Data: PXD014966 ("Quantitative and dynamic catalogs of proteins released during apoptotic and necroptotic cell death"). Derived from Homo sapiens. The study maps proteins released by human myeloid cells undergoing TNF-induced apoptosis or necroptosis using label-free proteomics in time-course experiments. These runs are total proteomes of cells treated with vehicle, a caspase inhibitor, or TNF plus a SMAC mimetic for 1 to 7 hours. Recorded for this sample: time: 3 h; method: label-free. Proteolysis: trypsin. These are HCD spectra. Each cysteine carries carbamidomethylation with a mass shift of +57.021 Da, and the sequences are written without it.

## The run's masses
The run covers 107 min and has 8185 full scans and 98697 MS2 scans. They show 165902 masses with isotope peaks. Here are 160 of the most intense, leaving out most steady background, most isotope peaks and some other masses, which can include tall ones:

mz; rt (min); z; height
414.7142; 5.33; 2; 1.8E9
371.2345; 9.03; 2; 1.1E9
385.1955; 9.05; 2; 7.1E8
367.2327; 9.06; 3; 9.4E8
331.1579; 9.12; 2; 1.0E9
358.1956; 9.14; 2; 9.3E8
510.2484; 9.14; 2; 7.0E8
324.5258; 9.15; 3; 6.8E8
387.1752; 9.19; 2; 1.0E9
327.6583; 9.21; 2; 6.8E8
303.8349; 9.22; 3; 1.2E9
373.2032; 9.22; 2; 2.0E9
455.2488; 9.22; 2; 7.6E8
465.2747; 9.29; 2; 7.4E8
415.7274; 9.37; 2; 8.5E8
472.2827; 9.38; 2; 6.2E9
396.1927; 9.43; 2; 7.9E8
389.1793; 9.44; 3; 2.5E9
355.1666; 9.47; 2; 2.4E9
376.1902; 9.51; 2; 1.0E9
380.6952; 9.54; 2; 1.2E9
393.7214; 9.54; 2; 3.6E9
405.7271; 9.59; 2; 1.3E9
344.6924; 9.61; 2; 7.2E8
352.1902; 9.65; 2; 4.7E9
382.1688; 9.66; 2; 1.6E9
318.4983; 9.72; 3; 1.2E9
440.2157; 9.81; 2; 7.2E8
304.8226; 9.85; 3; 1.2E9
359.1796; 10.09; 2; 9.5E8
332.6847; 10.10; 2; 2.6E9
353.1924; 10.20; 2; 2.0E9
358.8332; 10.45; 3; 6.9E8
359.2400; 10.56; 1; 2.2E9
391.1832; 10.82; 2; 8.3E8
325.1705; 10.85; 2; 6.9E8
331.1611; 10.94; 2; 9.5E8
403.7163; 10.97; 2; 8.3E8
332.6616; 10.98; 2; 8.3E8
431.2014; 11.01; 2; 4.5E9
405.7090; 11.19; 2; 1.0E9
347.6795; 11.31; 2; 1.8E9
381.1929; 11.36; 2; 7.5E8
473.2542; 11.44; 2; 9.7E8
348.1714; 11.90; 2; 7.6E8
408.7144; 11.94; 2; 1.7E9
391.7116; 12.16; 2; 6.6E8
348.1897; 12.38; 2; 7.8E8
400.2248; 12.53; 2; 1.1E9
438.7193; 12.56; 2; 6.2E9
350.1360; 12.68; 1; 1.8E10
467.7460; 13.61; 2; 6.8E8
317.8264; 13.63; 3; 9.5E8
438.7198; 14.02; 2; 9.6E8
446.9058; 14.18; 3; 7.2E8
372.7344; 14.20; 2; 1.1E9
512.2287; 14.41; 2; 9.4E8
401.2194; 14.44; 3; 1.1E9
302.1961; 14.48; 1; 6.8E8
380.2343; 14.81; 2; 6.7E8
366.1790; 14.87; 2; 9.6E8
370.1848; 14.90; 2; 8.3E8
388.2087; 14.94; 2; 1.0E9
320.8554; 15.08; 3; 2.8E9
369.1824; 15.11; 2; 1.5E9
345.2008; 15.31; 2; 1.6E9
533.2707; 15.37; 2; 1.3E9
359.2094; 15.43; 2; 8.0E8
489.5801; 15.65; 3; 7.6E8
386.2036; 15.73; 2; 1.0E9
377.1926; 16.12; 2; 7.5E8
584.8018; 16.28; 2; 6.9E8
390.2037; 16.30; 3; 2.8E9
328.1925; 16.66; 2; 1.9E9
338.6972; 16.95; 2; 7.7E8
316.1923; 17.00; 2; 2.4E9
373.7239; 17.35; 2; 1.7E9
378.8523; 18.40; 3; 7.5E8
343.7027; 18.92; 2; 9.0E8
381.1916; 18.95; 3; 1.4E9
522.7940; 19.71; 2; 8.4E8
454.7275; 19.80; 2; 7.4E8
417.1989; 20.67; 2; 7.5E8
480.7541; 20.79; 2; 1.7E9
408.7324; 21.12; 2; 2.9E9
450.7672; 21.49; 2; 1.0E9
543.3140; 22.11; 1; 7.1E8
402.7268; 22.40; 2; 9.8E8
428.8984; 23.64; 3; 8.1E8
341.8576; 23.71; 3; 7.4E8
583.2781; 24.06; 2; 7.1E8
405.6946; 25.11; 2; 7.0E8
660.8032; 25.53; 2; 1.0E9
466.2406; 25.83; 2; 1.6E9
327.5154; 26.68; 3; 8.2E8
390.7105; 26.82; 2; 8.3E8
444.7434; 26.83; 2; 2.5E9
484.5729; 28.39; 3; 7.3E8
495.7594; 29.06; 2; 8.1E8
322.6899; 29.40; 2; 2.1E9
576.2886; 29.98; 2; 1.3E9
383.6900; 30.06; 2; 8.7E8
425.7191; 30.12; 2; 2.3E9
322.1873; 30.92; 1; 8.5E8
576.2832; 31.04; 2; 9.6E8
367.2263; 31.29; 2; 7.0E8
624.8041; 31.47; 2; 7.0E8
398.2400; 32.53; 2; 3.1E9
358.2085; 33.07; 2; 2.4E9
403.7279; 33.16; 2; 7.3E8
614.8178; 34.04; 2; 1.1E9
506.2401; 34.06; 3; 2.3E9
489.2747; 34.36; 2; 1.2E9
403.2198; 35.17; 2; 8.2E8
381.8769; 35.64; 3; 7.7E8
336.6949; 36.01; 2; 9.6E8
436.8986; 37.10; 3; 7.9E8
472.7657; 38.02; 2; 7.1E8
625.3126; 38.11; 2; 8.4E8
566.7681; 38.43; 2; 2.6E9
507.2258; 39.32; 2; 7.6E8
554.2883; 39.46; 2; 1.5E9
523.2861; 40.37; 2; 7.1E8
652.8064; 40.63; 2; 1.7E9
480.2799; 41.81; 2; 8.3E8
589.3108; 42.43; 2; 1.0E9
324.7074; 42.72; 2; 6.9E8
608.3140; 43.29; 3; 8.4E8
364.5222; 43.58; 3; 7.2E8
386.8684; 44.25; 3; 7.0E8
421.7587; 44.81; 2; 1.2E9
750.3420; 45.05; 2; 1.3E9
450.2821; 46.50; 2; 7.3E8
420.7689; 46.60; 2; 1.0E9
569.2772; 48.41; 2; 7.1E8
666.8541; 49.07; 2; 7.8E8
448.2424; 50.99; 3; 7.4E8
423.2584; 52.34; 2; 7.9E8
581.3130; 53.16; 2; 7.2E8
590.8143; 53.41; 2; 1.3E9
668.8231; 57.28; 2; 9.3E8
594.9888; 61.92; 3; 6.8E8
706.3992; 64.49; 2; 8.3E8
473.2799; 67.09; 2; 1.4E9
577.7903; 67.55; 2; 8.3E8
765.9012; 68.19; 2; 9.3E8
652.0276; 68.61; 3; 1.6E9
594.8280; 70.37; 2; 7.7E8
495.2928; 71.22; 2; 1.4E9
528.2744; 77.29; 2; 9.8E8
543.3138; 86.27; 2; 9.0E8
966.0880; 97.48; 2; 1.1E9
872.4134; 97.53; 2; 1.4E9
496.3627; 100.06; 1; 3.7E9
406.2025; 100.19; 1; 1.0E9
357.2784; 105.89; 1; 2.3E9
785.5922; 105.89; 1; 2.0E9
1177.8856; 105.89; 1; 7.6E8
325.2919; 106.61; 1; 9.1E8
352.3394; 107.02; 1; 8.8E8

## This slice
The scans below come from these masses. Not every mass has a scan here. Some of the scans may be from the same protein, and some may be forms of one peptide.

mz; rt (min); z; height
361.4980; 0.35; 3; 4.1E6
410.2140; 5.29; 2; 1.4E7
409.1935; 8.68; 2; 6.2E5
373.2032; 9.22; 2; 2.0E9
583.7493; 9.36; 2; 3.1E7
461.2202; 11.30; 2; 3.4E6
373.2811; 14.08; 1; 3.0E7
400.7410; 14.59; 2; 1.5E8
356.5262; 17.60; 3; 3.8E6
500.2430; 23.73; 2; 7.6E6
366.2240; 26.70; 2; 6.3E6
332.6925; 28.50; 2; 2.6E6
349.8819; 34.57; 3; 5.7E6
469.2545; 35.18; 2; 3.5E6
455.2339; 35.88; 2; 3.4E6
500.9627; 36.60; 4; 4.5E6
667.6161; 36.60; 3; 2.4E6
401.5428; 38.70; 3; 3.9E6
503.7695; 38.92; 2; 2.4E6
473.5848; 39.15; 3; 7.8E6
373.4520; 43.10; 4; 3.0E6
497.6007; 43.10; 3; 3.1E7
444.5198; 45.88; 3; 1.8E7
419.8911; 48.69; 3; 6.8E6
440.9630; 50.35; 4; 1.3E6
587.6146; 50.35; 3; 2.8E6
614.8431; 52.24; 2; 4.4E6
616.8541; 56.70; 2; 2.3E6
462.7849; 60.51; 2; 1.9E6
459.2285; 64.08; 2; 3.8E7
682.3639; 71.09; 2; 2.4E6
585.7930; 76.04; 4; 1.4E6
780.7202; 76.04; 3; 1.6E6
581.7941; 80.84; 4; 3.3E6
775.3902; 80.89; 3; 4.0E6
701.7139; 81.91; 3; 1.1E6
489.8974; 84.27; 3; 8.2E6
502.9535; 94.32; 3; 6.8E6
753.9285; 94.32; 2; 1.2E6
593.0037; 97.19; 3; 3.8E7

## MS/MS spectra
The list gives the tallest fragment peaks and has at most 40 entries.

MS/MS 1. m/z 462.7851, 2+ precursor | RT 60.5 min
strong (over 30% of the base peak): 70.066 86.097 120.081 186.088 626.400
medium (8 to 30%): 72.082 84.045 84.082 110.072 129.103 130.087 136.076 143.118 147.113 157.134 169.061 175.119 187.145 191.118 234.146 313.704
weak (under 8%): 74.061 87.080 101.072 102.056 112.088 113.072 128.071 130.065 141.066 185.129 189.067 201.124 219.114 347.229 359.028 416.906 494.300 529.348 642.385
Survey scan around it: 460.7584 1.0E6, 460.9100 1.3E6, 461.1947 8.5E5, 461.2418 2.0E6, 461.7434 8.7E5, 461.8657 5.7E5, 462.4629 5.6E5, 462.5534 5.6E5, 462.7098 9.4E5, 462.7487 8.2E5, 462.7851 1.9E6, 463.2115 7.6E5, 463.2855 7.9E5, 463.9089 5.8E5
Peak annotations: 70.066 [imm. P], 84.045 [imm. Q-NH3], 86.097 [imm. L/I], 101.072 [imm. Q], 112.088 [imm. R-NH3], 169.061 [b2-NH3], 175.119 [y1], 186.088 [b2], 313.704 [y5(2+)], 529.348 [y4], 626.400 [y5]
Interpretation: ANLPLLQR - secure
Source protein: Protein CBFA2T3 (CBFA2T3, O75081) (or a close relative)

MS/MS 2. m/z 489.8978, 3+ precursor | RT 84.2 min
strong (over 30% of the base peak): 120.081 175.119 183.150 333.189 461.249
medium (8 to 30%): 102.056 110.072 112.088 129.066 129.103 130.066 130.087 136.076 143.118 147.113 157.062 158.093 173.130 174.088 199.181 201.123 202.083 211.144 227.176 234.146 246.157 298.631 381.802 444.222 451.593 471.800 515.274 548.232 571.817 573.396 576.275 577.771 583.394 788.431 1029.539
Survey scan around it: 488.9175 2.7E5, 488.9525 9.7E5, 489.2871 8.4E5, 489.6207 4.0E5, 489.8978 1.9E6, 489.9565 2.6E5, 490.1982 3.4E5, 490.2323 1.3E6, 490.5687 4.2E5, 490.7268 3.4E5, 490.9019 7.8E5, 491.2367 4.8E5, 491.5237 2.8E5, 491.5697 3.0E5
Peak annotations: none
Interpretation: unidentified

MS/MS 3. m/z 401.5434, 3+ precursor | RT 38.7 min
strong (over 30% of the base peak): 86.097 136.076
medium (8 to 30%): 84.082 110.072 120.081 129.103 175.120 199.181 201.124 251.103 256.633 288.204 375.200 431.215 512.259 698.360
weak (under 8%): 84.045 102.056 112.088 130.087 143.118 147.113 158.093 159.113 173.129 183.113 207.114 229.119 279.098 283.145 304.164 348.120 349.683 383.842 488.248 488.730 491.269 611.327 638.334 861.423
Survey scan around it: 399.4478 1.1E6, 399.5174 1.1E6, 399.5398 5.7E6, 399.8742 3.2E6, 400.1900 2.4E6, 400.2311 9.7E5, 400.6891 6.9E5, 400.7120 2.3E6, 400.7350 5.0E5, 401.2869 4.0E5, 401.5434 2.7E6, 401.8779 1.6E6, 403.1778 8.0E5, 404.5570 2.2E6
Peak annotations: 84.045 [imm. E-H2O], 86.097 [imm. L/I], 102.056 [imm. E], 110.072 [imm. H], 112.088 [imm. R-NH3], 136.076 [imm. Y], 158.093 [y1-NH3], 175.120 [y1], 199.181 [a2], 201.124 [internal LD-CO], 229.119 [internal LD], 251.103 [internal YS], 256.633 [y4(2+)], 279.098 [internal DY], 304.164 [y2], 349.683 [y6(2+)], 375.200 [y3], 431.215 [y7(2+)], 488.730 [y8(2+)], 512.259 [y4], 611.327 [y5], 698.360 [y6], 861.423 [y7]
Interpretation: ILDYSVHAER - secure
Source protein: Protein canopy homolog 4 (CNPY4, Q8N129)

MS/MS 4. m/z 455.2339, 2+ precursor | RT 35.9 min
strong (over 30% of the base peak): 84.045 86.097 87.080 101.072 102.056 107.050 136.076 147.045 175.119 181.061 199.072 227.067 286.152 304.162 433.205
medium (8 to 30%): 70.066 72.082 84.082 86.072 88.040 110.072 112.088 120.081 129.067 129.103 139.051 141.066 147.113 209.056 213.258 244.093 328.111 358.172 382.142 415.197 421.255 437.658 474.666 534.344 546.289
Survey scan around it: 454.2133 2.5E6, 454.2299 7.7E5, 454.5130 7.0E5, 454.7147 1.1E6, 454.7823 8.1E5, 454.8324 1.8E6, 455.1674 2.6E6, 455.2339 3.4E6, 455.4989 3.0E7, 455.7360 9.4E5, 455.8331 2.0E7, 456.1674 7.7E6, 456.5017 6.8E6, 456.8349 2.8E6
Peak annotations: none
Interpretation: no reliable match

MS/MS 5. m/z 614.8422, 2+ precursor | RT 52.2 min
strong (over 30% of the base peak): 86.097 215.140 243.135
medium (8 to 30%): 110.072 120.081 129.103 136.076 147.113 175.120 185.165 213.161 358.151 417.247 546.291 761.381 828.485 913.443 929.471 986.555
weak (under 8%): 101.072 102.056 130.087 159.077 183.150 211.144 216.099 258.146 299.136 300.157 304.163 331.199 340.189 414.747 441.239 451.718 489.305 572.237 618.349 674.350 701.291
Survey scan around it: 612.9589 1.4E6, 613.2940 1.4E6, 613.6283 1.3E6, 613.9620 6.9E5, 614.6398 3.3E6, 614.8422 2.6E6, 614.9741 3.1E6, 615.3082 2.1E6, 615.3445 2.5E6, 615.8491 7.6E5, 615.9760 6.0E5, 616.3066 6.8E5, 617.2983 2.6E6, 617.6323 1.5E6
Peak annotations: 86.097 [imm. L/I], 101.072 [imm. Q], 102.056 [imm. E], 129.103 [y1-H2O], 130.087 [y1-NH3], 147.113 [y1], 159.077 [internal GT], 183.150 [internal PL-CO], 211.144 [internal PL], 215.140 [a2], 243.135 [b2], 258.146 [y2-NH3], 300.157 [b3], 340.189 [internal PLE], 414.747 [y7(2+)], 441.239 [internal TPLE], 489.305 [y4], 618.349 [y5], 828.485 [y7], 986.555 [y9]
Interpretation: IEGTPLETIQK - secure
Source protein: NADH dehydrogenase [ubiquinone] 1 beta subcomplex subunit 3 (NDUFB3, O43676)
Likely co-fragmented peptide: IVYGHLDDPASQEIER (3+), giving 175.120 [y1], 213.161 [b2], 304.163 [y2], 417.247 [y3], 546.291 [y4], 674.350 [y5], 761.381 [y6], 913.443 [b8], 929.471 [y8]

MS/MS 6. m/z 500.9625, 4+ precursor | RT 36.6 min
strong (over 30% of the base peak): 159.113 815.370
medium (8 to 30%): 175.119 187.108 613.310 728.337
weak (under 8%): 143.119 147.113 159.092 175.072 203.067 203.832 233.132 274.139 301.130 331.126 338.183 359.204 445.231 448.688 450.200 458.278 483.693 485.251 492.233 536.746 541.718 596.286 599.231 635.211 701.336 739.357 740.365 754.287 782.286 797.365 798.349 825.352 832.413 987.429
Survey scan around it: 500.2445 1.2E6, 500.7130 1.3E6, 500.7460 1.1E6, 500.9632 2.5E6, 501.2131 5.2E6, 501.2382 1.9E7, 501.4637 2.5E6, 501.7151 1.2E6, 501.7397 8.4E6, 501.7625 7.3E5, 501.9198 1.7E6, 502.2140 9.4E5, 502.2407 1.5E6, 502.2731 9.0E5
Peak annotations: 159.092 [imm. W], 175.119 [y1], 301.130 [b2], 359.204 [y3], 448.688 [b7(2+)], 458.278 [y4], 541.718 [b9(2+)], 599.231 [b10(2+)]
Interpretation: HYNTNHEADDWCVPSR - probable
Source protein: [Pyruvate dehydrogenase (acetyl-transferring)] kinase isozyme 1, mitochondrial (PDK1, Q15118)
Likely co-fragmented peptide: SVSDQFYR (2+), giving 187.108 [b2], 274.139 [b3], 338.183 [y2], 485.251 [y3], 613.310 [y4], 728.337 [y5], 815.370 [y6]

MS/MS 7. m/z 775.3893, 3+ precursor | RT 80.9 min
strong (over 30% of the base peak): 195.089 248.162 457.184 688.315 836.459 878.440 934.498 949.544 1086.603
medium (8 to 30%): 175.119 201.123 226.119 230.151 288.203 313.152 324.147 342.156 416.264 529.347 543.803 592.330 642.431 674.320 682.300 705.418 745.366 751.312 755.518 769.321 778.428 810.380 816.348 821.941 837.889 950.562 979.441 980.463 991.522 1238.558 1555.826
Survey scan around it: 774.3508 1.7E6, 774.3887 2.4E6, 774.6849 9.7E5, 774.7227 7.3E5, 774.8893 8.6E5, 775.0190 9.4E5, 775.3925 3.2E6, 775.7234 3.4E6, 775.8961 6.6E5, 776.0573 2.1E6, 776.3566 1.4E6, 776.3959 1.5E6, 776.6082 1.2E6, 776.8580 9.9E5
Peak annotations: 195.089 [b2], 201.123 [internal LS], 226.119 [internal PQ], 230.151 [y2-H2O], 248.162 [y2], 313.152 [internal PQS], 324.147 [b3-H2O], 342.156 [b3], 457.184 [b4], 543.803 [y10(2+)], 592.330 [y6], 682.300 [b6], 688.315 [b12(2+)], 705.418 [y7], 751.312 [b7-H2O], 769.321 [b7], 778.428 [y14(2+)], 810.380 [b14(2+)], 821.941 [y15(2+)], 836.459 [y8], 934.498 [y17(2+)], 949.544 [y9], 980.463 [b18-H2O(2+)], 1086.603 [y10], 1238.558 [b11], 1555.826 [y14]
Interpretation: HGFDPQSPLCVHIMLSGTVTK - secure
Source protein: Protein CREG1 (CREG1, O75629)

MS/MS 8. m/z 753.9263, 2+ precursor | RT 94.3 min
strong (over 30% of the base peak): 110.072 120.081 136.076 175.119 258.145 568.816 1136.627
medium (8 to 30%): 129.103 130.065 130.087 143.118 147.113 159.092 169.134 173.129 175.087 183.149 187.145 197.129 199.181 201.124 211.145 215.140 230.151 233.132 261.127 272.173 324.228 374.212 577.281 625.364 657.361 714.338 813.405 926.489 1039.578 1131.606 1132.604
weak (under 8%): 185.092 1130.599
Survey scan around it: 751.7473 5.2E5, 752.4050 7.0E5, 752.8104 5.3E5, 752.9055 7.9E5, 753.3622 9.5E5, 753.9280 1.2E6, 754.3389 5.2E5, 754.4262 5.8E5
Peak annotations: 110.072 [imm. H], 175.119 [y1], 183.149 [internal LP-CO], 211.145 [internal LP], 230.151 [a3], 258.145 [b3], 324.228 [internal ILP], 568.816 [y9(2+)], 577.281 [y4], 625.364 [y10(2+)], 714.338 [y5], 813.405 [y6], 926.489 [y7], 1039.578 [y8], 1136.627 [y9]
Interpretation: SGILPILVHCLER - secure
Source protein: Importin subunit alpha-3 (KPNA4, O00629)

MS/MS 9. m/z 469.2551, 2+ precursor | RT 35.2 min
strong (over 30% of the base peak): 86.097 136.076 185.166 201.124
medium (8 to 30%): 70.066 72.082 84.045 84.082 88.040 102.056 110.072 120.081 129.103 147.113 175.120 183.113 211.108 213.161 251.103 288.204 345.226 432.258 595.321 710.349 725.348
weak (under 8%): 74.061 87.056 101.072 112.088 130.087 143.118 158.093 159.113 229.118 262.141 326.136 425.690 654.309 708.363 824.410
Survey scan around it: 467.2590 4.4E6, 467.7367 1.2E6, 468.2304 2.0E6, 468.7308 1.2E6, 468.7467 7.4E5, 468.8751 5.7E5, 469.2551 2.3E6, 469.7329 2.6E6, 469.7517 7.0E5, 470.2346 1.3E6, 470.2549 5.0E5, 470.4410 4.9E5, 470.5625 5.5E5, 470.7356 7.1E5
Peak annotations: 72.082 [imm. V], 84.082 [imm. K-NH3], 86.097 [imm. L/I], 88.040 [imm. D], 120.081 [imm. F], 129.103 [y1-H2O], 130.087 [y1-NH3], 147.113 [y1], 185.166 [a2], 213.161 [b2], 262.141 [y2], 654.309 [y6], 725.348 [y7], 824.410 [y8]
Interpretation: IVASASFDK - secure
Source protein: Notchless protein homolog 1 (NLE1, Q9NVX2)

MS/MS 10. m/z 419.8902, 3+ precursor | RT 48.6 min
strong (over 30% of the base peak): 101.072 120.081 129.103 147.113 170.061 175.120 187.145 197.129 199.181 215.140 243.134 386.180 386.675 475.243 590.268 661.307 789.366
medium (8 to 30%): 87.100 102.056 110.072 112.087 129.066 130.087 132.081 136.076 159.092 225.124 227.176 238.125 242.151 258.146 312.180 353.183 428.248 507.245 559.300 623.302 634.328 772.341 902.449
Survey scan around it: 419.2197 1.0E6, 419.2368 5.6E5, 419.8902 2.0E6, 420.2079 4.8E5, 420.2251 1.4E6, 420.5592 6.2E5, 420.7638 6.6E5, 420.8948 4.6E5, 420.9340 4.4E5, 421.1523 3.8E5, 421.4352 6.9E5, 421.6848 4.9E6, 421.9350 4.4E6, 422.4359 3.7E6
Peak annotations: 101.072 [imm. Q], 102.056 [imm. E], 110.072 [imm. H], 112.087 [imm. R-NH3], 136.076 [imm. Y], 175.120 [y1], 199.181 [a2], 215.140 [internal LE-CO], 225.124 [internal LE-H2O], 227.176 [b2], 238.125 [y3(2+)], 242.151 [internal IQ], 243.134 [internal LE], 312.180 [y2], 386.180 [y6-H2O(2+)], 386.675 [y6-NH3(2+)], 475.243 [y3], 507.245 [y8-H2O(2+)], 590.268 [y4], 661.307 [y5], 772.341 [y6-NH3], 789.366 [y6], 902.449 [y7]
Interpretation: LLEIQADYHR - secure
Source protein: SH3 domain-binding protein 1 (SH3BP1, Q9Y3L3) (or a close relative)

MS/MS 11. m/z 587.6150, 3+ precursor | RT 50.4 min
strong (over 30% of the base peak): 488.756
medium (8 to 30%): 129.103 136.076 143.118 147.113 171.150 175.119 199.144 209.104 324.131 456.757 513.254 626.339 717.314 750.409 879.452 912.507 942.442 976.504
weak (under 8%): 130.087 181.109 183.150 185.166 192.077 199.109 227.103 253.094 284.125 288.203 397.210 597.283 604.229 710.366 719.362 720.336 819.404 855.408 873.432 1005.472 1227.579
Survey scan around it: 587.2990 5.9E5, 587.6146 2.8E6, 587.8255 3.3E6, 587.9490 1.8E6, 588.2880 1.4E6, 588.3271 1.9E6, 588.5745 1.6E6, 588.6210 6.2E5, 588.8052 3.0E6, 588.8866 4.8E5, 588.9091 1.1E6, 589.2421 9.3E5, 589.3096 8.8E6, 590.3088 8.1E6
Peak annotations: 175.119 [y1], 181.109 [a2], 209.104 [b2], 324.131 [b3], 397.210 [internal DPLA], 513.254 [y5], 626.339 [y6], 719.362 [y14(2+)], 720.336 [b7], 819.404 [b8], 855.408 [y8], 942.442 [y9], 1227.579 [y12]
Interpretation: AHDPLADVSNDLGHSGR - secure
Source protein: RNA polymerase II elongation factor ELL (ELL, P55199)

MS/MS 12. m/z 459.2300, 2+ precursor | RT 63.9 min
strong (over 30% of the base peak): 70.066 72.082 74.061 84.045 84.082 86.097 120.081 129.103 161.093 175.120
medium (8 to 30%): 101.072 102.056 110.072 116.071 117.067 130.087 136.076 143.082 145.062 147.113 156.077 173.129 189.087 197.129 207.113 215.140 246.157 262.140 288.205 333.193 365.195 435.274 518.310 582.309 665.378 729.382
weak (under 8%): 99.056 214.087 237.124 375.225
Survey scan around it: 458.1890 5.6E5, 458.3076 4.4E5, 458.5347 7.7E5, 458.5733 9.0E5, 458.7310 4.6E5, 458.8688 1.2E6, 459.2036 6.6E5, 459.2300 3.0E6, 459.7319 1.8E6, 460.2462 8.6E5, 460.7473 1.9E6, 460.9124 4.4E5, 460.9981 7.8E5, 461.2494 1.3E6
Peak annotations: 74.061 [a1], 86.097 [imm. L/I], 120.081 [imm. F], 161.093 [a2], 175.120 [y1], 189.087 [b2], 288.205 [y2], 333.193 [y5-CH4SO(2+)], 365.195 [y5(2+)], 435.274 [y3], 518.310 [y4-CH4SO], 582.309 [y4], 665.378 [y5-CH4SO], 729.382 [y5]
Interpretation: TSFM(ox)FLR - secure
Source protein: [Pyruvate dehydrogenase (acetyl-transferring)] kinase isozyme 1, mitochondrial (PDK1, Q15118)

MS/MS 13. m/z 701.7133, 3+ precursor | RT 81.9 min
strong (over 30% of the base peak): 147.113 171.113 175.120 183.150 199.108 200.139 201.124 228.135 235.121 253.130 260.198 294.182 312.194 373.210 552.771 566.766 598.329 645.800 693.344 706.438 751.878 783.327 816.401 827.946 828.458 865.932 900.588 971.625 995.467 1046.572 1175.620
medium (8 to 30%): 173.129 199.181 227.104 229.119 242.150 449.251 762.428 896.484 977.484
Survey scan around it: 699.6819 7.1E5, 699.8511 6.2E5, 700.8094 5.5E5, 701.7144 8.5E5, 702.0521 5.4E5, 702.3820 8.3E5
Peak annotations: 147.113 [y1], 171.113 [a2], 173.129 [internal SI-CO], 199.108 [b2], 201.124 [internal SI], 229.119 [internal VE], 260.198 [y2], 294.182 [b3-H2O], 312.194 [b3], 449.251 [b4], 566.766 [b11(2+)], 645.800 [b13(2+)], 693.344 [b14-H2O(2+)], 751.878 [b15(2+)], 762.428 [y15(2+)], 816.401 [b16(2+)], 827.946 [y16(2+)], 865.932 [b17(2+)], 896.484 [y17(2+)], 900.588 [y8], 971.625 [y9], 995.467 [b10]
Interpretation: TPLHMAASEGHASIVEVLLK - secure
Source protein: GA-binding protein subunit beta-1 (GABPB1, Q06547)

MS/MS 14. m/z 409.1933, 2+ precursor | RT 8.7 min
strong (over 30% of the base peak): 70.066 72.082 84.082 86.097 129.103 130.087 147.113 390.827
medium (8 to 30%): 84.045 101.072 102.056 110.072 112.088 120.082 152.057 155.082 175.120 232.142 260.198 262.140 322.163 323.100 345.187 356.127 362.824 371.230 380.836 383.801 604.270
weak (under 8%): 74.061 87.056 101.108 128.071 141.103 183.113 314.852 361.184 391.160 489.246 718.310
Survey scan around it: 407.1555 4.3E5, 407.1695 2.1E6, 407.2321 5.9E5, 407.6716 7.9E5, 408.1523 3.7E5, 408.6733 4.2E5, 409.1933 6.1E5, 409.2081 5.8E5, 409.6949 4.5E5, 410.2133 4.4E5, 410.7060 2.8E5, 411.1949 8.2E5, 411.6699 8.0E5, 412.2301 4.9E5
Peak annotations: 72.082 [imm. V], 84.045 [imm. E-H2O], 87.056 [imm. N], 101.072 [imm. Q], 102.056 [imm. E], 112.088 [imm. R-NH3], 175.120 [y1], 232.142 [y2], 361.184 [y3], 489.246 [y4], 604.270 [y5], 718.310 [y6]
Interpretation: VNDQEGR - secure
Source protein: Histone acetyltransferase KAT8 (KAT8, Q9H7Z6)

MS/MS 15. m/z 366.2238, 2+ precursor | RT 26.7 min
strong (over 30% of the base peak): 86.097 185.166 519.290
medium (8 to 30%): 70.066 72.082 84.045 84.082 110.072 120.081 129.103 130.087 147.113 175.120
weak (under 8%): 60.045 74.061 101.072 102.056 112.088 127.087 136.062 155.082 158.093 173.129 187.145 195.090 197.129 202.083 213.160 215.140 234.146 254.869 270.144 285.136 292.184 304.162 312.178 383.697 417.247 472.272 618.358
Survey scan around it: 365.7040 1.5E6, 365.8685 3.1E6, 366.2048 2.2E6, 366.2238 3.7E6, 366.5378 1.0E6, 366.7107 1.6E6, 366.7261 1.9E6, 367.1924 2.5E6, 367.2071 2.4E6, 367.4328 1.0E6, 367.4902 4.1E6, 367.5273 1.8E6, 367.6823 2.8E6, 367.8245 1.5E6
Peak annotations: 60.045 [imm. S], 72.082 [imm. V], 86.097 [imm. L/I], 112.088 [imm. R-NH3], 158.093 [y1-NH3], 175.120 [y1], 185.166 [a2], 213.160 [b2], 519.290 [y5], 618.358 [y6]
Interpretation: LVGSSLR - favoured
Source protein: SH3 domain-binding protein 1 (SH3BP1, Q9Y3L3), if the peptide is right

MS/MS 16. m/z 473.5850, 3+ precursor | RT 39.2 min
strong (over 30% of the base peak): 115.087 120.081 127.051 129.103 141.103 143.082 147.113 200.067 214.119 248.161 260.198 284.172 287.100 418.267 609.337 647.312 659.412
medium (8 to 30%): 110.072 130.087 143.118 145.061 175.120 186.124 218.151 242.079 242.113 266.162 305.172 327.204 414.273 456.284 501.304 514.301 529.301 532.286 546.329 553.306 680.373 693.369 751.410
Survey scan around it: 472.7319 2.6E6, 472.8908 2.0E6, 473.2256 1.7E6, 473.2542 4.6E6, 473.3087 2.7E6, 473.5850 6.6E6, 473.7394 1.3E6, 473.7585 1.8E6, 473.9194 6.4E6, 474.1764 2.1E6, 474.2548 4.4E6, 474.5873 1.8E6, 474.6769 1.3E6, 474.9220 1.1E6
Peak annotations: 110.072 [imm. H], 115.087 [a2], 129.103 [y1-H2O], 130.087 [y1-NH3], 143.082 [b2], 147.113 [y1], 242.113 [internal PGS], 266.162 [y2-H2O], 284.172 [y2], 305.172 [y5(2+)], 553.306 [y11(2+)], 609.337 [y5], 680.373 [y6], 751.410 [y7]
Interpretation: AAGNPGSLAAPIDHK - secure
Source protein: Mediator of DNA damage checkpoint protein 1 (MDC1, Q14676)

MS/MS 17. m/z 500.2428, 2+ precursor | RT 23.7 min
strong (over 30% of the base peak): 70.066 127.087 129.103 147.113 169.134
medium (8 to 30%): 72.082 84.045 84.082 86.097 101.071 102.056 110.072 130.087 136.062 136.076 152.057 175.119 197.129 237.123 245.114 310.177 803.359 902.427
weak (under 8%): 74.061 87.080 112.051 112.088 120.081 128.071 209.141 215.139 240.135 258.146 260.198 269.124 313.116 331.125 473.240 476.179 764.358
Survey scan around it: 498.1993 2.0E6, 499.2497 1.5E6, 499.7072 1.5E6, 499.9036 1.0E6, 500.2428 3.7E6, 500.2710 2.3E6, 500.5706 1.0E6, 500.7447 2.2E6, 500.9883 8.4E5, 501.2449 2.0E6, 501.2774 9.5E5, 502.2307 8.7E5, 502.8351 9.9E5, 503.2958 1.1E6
Peak annotations: 70.066 [imm. P], 72.082 [imm. V], 74.061 [imm. T], 84.082 [imm. K-NH3], 129.103 [y1-H2O], 130.087 [y1-NH3], 136.076 [imm. Y], 147.113 [y1], 169.134 [a2], 197.129 [b2], 310.177 [y2], 313.116 [internal DNT-H2O], 331.125 [internal DNT], 473.240 [y3], 803.359 [y6], 902.427 [y7]
Interpretation: PVDNTYYK - secure
Source protein: Targeting protein for Xklp2 (TPX2, Q9ULW0)

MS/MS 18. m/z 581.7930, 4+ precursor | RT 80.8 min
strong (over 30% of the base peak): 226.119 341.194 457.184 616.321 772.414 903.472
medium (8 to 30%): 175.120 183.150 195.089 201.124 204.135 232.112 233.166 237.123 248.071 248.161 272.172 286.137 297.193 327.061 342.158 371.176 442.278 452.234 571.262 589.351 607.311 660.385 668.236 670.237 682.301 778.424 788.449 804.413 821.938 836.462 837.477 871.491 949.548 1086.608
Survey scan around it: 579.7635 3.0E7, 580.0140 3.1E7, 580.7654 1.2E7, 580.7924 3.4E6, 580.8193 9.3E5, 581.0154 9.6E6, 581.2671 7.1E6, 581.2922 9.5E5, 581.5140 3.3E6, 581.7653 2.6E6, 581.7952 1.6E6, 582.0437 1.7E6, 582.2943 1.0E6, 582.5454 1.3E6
The same neutral mass as scan 7, at another charge and at about the same time. The peaks in common include that scan's b4, b6, y2, y8, y9, y10, y14(2+) and y15(2+).
Peak annotations: 195.089 [b2], 248.161 [y2], 342.158 [b3], 371.176 [internal PLC], 457.184 [b4], 682.301 [b6], 778.424 [y14(2+)], 821.938 [y15(2+)], 836.462 [y8], 949.548 [y9], 1086.608 [y10]
Interpretation: HGFDPQSPLCVHIMLSGTVTK - probable
Source protein: Protein CREG1 (CREG1, O75629)
Likely co-fragmented peptide: LFDQAFGLPR (2+), giving 175.120 [y1], 272.172 [y2], 442.278 [y4], 589.351 [y5], 660.385 [y6], 788.449 [y7], 903.472 [y8]

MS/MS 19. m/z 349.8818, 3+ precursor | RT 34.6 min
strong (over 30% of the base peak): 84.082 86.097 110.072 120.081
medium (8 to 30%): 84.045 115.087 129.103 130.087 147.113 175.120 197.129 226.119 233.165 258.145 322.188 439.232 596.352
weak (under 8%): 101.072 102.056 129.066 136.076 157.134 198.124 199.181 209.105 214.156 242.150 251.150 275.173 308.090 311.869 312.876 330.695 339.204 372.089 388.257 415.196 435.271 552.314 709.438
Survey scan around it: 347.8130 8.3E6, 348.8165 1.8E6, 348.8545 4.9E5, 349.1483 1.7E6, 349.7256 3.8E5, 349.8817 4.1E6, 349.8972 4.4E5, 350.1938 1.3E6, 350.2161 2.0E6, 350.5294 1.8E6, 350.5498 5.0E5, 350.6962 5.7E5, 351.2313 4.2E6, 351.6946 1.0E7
Peak annotations: 84.045 [imm. Q-NH3], 84.082 [imm. K-NH3], 86.097 [imm. L/I], 101.072 [imm. Q], 110.072 [imm. H], 129.103 [y1-H2O], 130.087 [y1-NH3], 147.113 [y1], 198.124 [a2], 209.105 [internal AH], 214.156 [internal QI-CO], 226.119 [b2], 242.150 [internal QI], 251.150 [internal HI], 258.145 [y2-NH3], 275.173 [y2], 322.188 [internal IAH], 330.695 [b6(2+)], 339.204 [b3], 388.257 [y3], 435.271 [internal IIAH], 596.352 [y5], 709.438 [y6]
Interpretation: PQIIAHIQK - secure
Source protein: Dynein axonemal assembly factor 10 (DNAAF10, Q96MX6)

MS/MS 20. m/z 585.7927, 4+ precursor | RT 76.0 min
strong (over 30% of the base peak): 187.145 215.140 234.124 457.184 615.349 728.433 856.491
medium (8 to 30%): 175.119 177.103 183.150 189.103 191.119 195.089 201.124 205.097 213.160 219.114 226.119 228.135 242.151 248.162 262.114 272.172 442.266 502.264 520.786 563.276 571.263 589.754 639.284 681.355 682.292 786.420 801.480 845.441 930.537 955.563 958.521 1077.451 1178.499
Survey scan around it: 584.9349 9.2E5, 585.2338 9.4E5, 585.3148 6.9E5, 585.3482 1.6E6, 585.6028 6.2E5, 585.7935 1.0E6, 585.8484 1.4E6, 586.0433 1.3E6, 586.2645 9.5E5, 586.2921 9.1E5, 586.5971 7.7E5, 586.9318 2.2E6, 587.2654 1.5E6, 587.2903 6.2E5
Compared with scan 7, this peptide measures about 16.00 Da heavier. The peaks in common include that scan's b2, b4, b6 and y2. Moved by the same mass, divided by the ion's charge: scan 7's y14(2+) to 786.420.
Peak annotations: 195.089 [b2], 248.162 [y2], 457.184 [b4], 681.355 [y12(2+)], 682.292 [b6], 786.420 [y14(2+)]
Interpretation: HGFDPQSPLCVHIM(ox)LSGTVTK - probable
Source protein: Protein CREG1 (CREG1, O75629)
Likely co-fragmented peptide: TLVQILTEPR (2+), giving 175.119 [y1], 215.140 [b2], 272.172 [y2], 442.266 [b4], 502.264 [y4], 615.349 [y5], 728.433 [y6], 856.491 [y7], 955.563 [y8]

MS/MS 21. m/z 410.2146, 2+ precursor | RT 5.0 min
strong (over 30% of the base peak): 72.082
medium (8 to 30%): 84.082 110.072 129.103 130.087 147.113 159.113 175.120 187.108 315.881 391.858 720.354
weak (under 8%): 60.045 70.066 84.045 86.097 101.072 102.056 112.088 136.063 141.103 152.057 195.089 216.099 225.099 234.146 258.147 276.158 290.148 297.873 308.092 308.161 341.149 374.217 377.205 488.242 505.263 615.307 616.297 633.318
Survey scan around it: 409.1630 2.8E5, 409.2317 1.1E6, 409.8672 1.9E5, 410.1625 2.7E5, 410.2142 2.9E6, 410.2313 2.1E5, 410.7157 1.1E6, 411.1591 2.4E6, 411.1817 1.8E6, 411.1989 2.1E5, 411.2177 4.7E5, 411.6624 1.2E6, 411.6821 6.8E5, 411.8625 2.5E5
Peak annotations: 60.045 [imm. S], 72.082 [imm. V], 84.045 [imm. E-H2O], 84.082 [imm. K-NH3], 101.072 [imm. Q], 102.056 [imm. E], 129.103 [y1-H2O], 130.087 [y1-NH3], 147.113 [y1], 159.113 [a2], 187.108 [b2], 216.099 [internal SQ], 258.147 [y2-H2O], 276.158 [y2], 308.161 [y5-H2O(2+)], 377.205 [y3], 488.242 [y4-NH3], 505.263 [y4], 615.307 [y5-H2O], 616.297 [y5-NH3], 633.318 [y5], 720.354 [y6]
Interpretation: VSQQTEK - secure
Source protein: Programmed cell death protein 5 (PDCD5, O14737)

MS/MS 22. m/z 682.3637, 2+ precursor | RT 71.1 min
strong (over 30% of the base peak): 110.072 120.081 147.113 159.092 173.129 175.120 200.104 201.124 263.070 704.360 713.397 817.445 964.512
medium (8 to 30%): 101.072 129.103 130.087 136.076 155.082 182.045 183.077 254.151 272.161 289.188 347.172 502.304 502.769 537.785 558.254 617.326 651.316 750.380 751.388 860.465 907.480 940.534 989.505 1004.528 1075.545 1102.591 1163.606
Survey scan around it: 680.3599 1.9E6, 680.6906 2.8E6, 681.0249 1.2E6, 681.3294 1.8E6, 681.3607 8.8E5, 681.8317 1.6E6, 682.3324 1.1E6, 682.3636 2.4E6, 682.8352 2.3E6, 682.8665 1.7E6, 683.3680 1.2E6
Peak annotations: 101.072 [imm. Q], 120.081 [imm. F], 129.103 [y1-H2O], 130.087 [y1-NH3], 147.113 [y1], 173.129 [a2], 200.104 [internal AQ], 201.124 [b2], 254.151 [b3-H2O], 272.161 [b3], 347.172 [internal AQF], 502.304 [y4], 537.785 [y9-H2O(2+)], 617.326 [y5], 704.360 [y6], 817.445 [y7], 964.512 [y8], 1075.545 [y9-NH3], 1163.606 [y10]
Interpretation: SLAQFISDQNIK - secure
Source protein: 6-phosphofructo-2-kinase/fructose-2,6-bisphosphatase 4 (PFKFB4, Q16877)

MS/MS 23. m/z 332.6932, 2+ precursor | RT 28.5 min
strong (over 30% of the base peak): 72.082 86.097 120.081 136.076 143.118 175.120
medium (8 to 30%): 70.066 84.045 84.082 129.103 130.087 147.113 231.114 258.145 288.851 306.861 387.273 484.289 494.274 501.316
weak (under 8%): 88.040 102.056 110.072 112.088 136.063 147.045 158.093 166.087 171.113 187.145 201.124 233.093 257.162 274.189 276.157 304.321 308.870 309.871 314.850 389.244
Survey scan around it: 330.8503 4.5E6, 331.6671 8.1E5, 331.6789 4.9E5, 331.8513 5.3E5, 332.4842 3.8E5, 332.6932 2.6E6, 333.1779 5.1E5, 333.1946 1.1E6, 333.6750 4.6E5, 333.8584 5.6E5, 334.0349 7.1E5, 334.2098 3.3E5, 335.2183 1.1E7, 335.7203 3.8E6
Peak annotations: none
Interpretation: not identified

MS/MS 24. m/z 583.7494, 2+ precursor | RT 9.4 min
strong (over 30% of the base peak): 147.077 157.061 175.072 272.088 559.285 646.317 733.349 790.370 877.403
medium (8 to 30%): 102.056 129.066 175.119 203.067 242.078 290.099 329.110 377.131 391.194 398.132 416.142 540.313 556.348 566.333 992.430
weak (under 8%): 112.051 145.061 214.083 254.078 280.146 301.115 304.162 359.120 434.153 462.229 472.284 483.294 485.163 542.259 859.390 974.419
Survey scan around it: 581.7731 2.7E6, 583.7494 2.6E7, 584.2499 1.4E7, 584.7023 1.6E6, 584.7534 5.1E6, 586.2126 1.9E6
Peak annotations: 102.056 [imm. E], 145.061 [internal SG], 147.077 [a2], 157.061 [b2-H2O], 175.072 [b2], 175.119 [y1], 203.067 [internal SD], 272.088 [b3-H2O], 290.099 [b3], 304.162 [y2], 359.120 [b4-H2O], 377.131 [b4], 391.194 [y3], 416.142 [b5-H2O], 434.153 [b5], 462.229 [y4], 542.259 [y5-NH3], 559.285 [y5], 646.317 [y6], 733.349 [y7], 790.370 [y8], 859.390 [y9-H2O], 877.403 [y9], 974.419 [y10-H2O], 992.430 [y10]
Interpretation: SSDSGSSPASER - secure
Source protein: [Pyruvate dehydrogenase (acetyl-transferring)] kinase isozyme 1, mitochondrial (PDK1, Q15118)

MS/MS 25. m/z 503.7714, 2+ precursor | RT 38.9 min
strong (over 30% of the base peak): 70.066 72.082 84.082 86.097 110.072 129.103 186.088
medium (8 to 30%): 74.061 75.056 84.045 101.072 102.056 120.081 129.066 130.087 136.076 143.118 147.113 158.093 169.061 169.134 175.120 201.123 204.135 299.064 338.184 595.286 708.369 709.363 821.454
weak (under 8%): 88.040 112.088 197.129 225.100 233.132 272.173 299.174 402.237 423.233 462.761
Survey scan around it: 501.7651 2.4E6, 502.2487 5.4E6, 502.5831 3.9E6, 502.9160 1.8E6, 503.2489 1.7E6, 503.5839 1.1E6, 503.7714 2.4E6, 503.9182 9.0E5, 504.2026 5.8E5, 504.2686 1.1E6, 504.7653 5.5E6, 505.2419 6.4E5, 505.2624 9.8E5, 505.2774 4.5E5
Peak annotations: 84.045 [imm. E-H2O], 86.097 [imm. L/I], 101.072 [imm. Q], 102.056 [imm. E], 112.088 [imm. R-NH3], 136.076 [imm. Y], 158.093 [a2], 169.061 [b2-NH3], 175.120 [y1], 186.088 [b2], 299.174 [b3], 338.184 [y2], 595.286 [y4], 708.369 [y5], 821.454 [y6]
Interpretation: GQILQEYR - secure
Source protein: RNA polymerase II elongation factor ELL (ELL, P55199)

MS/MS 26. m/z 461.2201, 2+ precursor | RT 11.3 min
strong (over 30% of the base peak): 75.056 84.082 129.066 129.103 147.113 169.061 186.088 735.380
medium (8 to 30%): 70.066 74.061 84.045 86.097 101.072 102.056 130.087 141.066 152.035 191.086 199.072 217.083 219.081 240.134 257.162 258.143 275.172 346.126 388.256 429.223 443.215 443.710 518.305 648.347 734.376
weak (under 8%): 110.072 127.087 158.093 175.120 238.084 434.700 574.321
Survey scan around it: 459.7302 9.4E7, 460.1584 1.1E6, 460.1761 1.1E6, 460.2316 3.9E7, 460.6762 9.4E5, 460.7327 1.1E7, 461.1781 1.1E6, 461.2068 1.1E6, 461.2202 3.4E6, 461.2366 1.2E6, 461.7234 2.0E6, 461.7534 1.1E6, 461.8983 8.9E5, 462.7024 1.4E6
Peak annotations: 84.045 [imm. E-H2O], 84.082 [imm. K-NH3], 101.072 [imm. Q], 102.056 [imm. E], 129.103 [y1-H2O], 130.087 [y1-NH3], 147.113 [y1], 191.086 [a2], 219.081 [b2], 257.162 [y2-H2O], 258.143 [y2-NH3], 275.172 [y2], 429.223 [precursor-CH4SO(2+)], 574.321 [y5]
Interpretation: M(ox)AEVEAQK - secure
Source protein: Targeting protein for Xklp2 (TPX2, Q9ULW0)

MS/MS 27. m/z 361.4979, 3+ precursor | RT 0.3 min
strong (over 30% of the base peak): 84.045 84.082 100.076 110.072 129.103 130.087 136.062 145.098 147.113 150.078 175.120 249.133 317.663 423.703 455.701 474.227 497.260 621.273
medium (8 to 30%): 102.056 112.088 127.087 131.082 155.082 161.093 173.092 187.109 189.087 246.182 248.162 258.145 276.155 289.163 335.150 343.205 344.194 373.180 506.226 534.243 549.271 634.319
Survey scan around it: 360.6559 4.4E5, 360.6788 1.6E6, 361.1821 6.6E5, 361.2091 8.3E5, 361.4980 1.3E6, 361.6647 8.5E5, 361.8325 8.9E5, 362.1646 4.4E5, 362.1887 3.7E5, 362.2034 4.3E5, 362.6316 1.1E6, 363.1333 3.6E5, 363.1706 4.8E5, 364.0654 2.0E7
Peak annotations: 84.045 [imm. E-H2O], 102.056 [imm. E], 110.072 [imm. H], 112.088 [imm. R-NH3], 145.098 [a2], 155.082 [b2-H2O], 173.092 [b2], 175.120 [y1], 249.133 [y4(2+)], 289.163 [y2], 317.663 [y5(2+)], 373.180 [y6-H2O(2+)], 423.703 [y7-CH4SO(2+)], 455.701 [y7(2+)], 474.227 [y8-CH4SO(2+)], 497.260 [y4], 506.226 [y8(2+)], 634.319 [y5]
Interpretation: ATM(ox)EHHANR - secure
Source protein: [Pyruvate dehydrogenase (acetyl-transferring)] kinase isozyme 1, mitochondrial (PDK1, Q15118)

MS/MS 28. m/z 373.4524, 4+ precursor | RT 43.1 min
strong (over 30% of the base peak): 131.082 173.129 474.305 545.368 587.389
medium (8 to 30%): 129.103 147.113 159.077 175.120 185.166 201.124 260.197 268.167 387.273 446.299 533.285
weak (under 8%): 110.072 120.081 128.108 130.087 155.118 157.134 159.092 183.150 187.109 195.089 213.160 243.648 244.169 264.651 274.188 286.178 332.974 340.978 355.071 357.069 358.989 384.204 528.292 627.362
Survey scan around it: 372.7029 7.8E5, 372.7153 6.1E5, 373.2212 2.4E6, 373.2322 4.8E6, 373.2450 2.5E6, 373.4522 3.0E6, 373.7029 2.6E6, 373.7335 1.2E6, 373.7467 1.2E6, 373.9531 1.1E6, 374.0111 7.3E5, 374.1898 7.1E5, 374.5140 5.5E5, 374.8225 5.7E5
Peak annotations: 110.072 [imm. H], 120.081 [imm. F], 129.103 [y1-H2O], 130.087 [y1-NH3], 147.113 [y1], 195.089 [b2], 244.169 [y2], 264.651 [y4(2+)], 528.292 [y4], 627.362 [y5]
Interpretation: GHNTNVGAIVFHPK - probable
Source protein: U4/U6 small nuclear ribonucleoprotein Prp4 (PRPF4, O43172)

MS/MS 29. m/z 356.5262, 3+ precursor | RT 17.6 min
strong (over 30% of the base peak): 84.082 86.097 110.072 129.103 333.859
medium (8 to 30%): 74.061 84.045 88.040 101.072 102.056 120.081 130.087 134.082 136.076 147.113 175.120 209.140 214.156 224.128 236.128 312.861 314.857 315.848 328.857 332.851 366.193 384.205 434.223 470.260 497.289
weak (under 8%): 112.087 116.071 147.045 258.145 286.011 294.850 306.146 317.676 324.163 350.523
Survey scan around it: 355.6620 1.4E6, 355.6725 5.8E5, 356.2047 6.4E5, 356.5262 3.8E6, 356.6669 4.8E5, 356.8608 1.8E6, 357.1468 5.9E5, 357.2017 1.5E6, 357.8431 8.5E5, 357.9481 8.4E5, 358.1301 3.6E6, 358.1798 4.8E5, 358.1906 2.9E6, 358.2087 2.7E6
Peak annotations: 74.061 [y1(2+)], 84.045 [imm. E-H2O], 84.082 [imm. K-NH3], 86.097 [imm. L/I], 102.056 [imm. E], 110.072 [imm. H], 120.081 [imm. F], 129.103 [y1-H2O], 130.087 [y1-NH3], 147.113 [y1], 209.140 [a2], 258.145 [y2-H2O], 317.676 [b5(2+)], 350.523 [precursor-H2O(3+)], 366.193 [b3-H2O], 384.205 [b3], 434.223 [y4], 497.289 [b4]
Interpretation: HVFIHTGEK - favoured; alternatively HFLVHTGEK - outside chance
Another sequence also explains some of the peaks.
Source protein: Zinc finger protein 148 (ZNF148, Q9UQR1), if the peptide is right

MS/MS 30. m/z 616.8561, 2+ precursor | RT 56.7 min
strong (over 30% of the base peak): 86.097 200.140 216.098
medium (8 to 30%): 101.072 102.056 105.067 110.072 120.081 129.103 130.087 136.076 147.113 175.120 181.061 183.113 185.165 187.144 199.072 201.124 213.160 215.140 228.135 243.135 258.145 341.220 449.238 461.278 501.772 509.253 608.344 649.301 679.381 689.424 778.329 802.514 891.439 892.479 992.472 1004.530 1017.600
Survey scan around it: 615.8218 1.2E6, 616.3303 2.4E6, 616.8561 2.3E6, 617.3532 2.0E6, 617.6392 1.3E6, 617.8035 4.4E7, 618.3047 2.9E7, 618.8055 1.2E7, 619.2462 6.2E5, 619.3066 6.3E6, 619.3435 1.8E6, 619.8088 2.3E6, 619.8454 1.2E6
Peak annotations: 86.097 [imm. L/I], 101.072 [imm. Q], 120.081 [imm. F], 129.103 [y1-H2O], 130.087 [y1-NH3], 147.113 [y1], 185.165 [a2], 213.160 [b2], 258.145 [y2-NH3], 341.220 [b3], 461.278 [y4], 501.772 [y9-H2O(2+)], 608.344 [y5], 679.381 [y6]
Interpretation: VLQNVAFSVQK - secure
Source protein: Bcl-2-related protein A1 (BCL2A1, Q16548)

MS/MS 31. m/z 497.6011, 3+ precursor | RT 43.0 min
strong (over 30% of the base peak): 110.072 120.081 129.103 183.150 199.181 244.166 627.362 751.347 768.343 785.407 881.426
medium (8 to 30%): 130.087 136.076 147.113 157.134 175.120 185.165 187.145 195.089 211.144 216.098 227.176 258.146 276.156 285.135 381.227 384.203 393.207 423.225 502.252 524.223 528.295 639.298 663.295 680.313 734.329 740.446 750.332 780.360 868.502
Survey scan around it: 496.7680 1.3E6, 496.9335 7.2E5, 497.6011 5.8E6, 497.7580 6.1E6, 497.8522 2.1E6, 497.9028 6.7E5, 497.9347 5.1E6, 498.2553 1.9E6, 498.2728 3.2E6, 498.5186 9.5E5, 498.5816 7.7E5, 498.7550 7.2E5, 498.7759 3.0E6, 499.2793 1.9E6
The same neutral mass as scan 28, at another charge and at about the same time. Recurring here: that scan's b2, y1, y2, y4 and y5.
Peak annotations: 110.072 [imm. H], 120.081 [imm. F], 129.103 [y1-H2O], 130.087 [y1-NH3], 147.113 [y1], 195.089 [b2], 244.166 [y2], 381.227 [y3], 384.203 [internal VFH], 524.223 [b5], 528.295 [y4], 627.362 [y5], 680.313 [b7], 734.329 [b8-NH3], 740.446 [y6], 751.347 [b8], 868.502 [y8]
Interpretation: GHNTNVGAIVFHPK - secure
Source protein: U4/U6 small nuclear ribonucleoprotein Prp4 (PRPF4, O43172)

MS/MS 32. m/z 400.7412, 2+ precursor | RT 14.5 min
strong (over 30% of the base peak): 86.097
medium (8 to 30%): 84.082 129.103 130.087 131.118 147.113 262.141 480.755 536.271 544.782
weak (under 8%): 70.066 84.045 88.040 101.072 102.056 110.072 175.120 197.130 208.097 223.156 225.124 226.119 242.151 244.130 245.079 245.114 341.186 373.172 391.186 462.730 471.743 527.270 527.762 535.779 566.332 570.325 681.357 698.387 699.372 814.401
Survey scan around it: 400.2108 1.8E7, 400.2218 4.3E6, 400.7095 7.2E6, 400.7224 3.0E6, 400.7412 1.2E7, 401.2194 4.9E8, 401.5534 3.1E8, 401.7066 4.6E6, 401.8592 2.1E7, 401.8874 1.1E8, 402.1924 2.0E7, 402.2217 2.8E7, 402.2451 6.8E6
Peak annotations: none
Interpretation: unknown

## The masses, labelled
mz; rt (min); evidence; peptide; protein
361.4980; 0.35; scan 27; ATM(ox)EHHANR; PDK1
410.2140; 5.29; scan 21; VSQQTEK; PDCD5
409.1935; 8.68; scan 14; VNDQEGR; KAT8
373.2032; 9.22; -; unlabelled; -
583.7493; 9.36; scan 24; SSDSGSSPASER; PDK1
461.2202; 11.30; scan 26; M(ox)AEVEAQK; TPX2
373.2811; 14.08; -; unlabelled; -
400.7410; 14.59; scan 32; unlabelled; -
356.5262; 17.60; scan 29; HVFIHTGEK (uncertain); ZNF148, if the peptide is right
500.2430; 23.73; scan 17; PVDNTYYK; TPX2
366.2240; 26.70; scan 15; LVGSSLR (uncertain); SH3BP1, if the peptide is right
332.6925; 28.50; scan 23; unlabelled; -
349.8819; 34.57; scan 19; PQIIAHIQK; DNAAF10
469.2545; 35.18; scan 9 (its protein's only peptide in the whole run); IVASASFDK; NLE1 (rests on one peptide)
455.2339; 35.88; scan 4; unlabelled; -
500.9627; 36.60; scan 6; HYNTNHEADDWCVPSR; PDK1
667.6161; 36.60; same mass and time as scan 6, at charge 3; HYNTNHEADDWCVPSR; PDK1
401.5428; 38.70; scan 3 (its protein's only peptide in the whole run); ILDYSVHAER; CNPY4 (rests on one peptide)
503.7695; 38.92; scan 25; GQILQEYR; ELL
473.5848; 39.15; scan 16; AAGNPGSLAAPIDHK; MDC1
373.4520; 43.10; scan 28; GHNTNVGAIVFHPK; PRPF4
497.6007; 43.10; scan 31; GHNTNVGAIVFHPK; PRPF4
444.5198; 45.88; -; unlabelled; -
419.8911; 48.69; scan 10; LLEIQADYHR; SH3BP1 (or a close relative)
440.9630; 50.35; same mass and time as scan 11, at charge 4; AHDPLADVSNDLGHSGR; ELL
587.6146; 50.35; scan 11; AHDPLADVSNDLGHSGR; ELL
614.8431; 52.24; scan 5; IEGTPLETIQK; NDUFB3
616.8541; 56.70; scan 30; VLQNVAFSVQK; BCL2A1
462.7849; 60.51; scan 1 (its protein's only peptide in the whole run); ANLPLLQR; CBFA2T3 (or a close relative) (rests on one peptide)
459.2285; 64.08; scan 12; TSFM(ox)FLR; PDK1
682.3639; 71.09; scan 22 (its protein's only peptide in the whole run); SLAQFISDQNIK; PFKFB4 (rests on one peptide)
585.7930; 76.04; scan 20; HGFDPQSPLCVHIM(ox)LSGTVTK; CREG1
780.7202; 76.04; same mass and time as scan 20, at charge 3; HGFDPQSPLCVHIM(ox)LSGTVTK; CREG1
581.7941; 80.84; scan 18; HGFDPQSPLCVHIMLSGTVTK; CREG1
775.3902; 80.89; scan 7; HGFDPQSPLCVHIMLSGTVTK; CREG1
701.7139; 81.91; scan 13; TPLHMAASEGHASIVEVLLK; GABPB1
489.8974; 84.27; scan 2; unlabelled; -
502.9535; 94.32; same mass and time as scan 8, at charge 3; SGILPILVHCLER; KPNA4
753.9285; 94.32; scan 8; SGILPILVHCLER; KPNA4
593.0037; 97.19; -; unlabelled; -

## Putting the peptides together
- Scans 6, 12, 24 and 27: 4 peptides of [Pyruvate dehydrogenase (acetyl-transferring)] kinase isozyme 1, mitochondrial (PDK1, Q15118). These scans cover residues 29-40, 74-80, 287-295 and 410-425 of its 436 residues.
- Scans 11 and 25: 2 peptides of RNA polymerase II elongation factor ELL (ELL, P55199). These scans cover residues 393-409 and 572-579 of its 621 residues.
- Scans 17 and 26: 2 peptides of Targeting protein for Xklp2 (TPX2, Q9ULW0). These scans cover residues 76-83 and 678-685 of its 747 residues.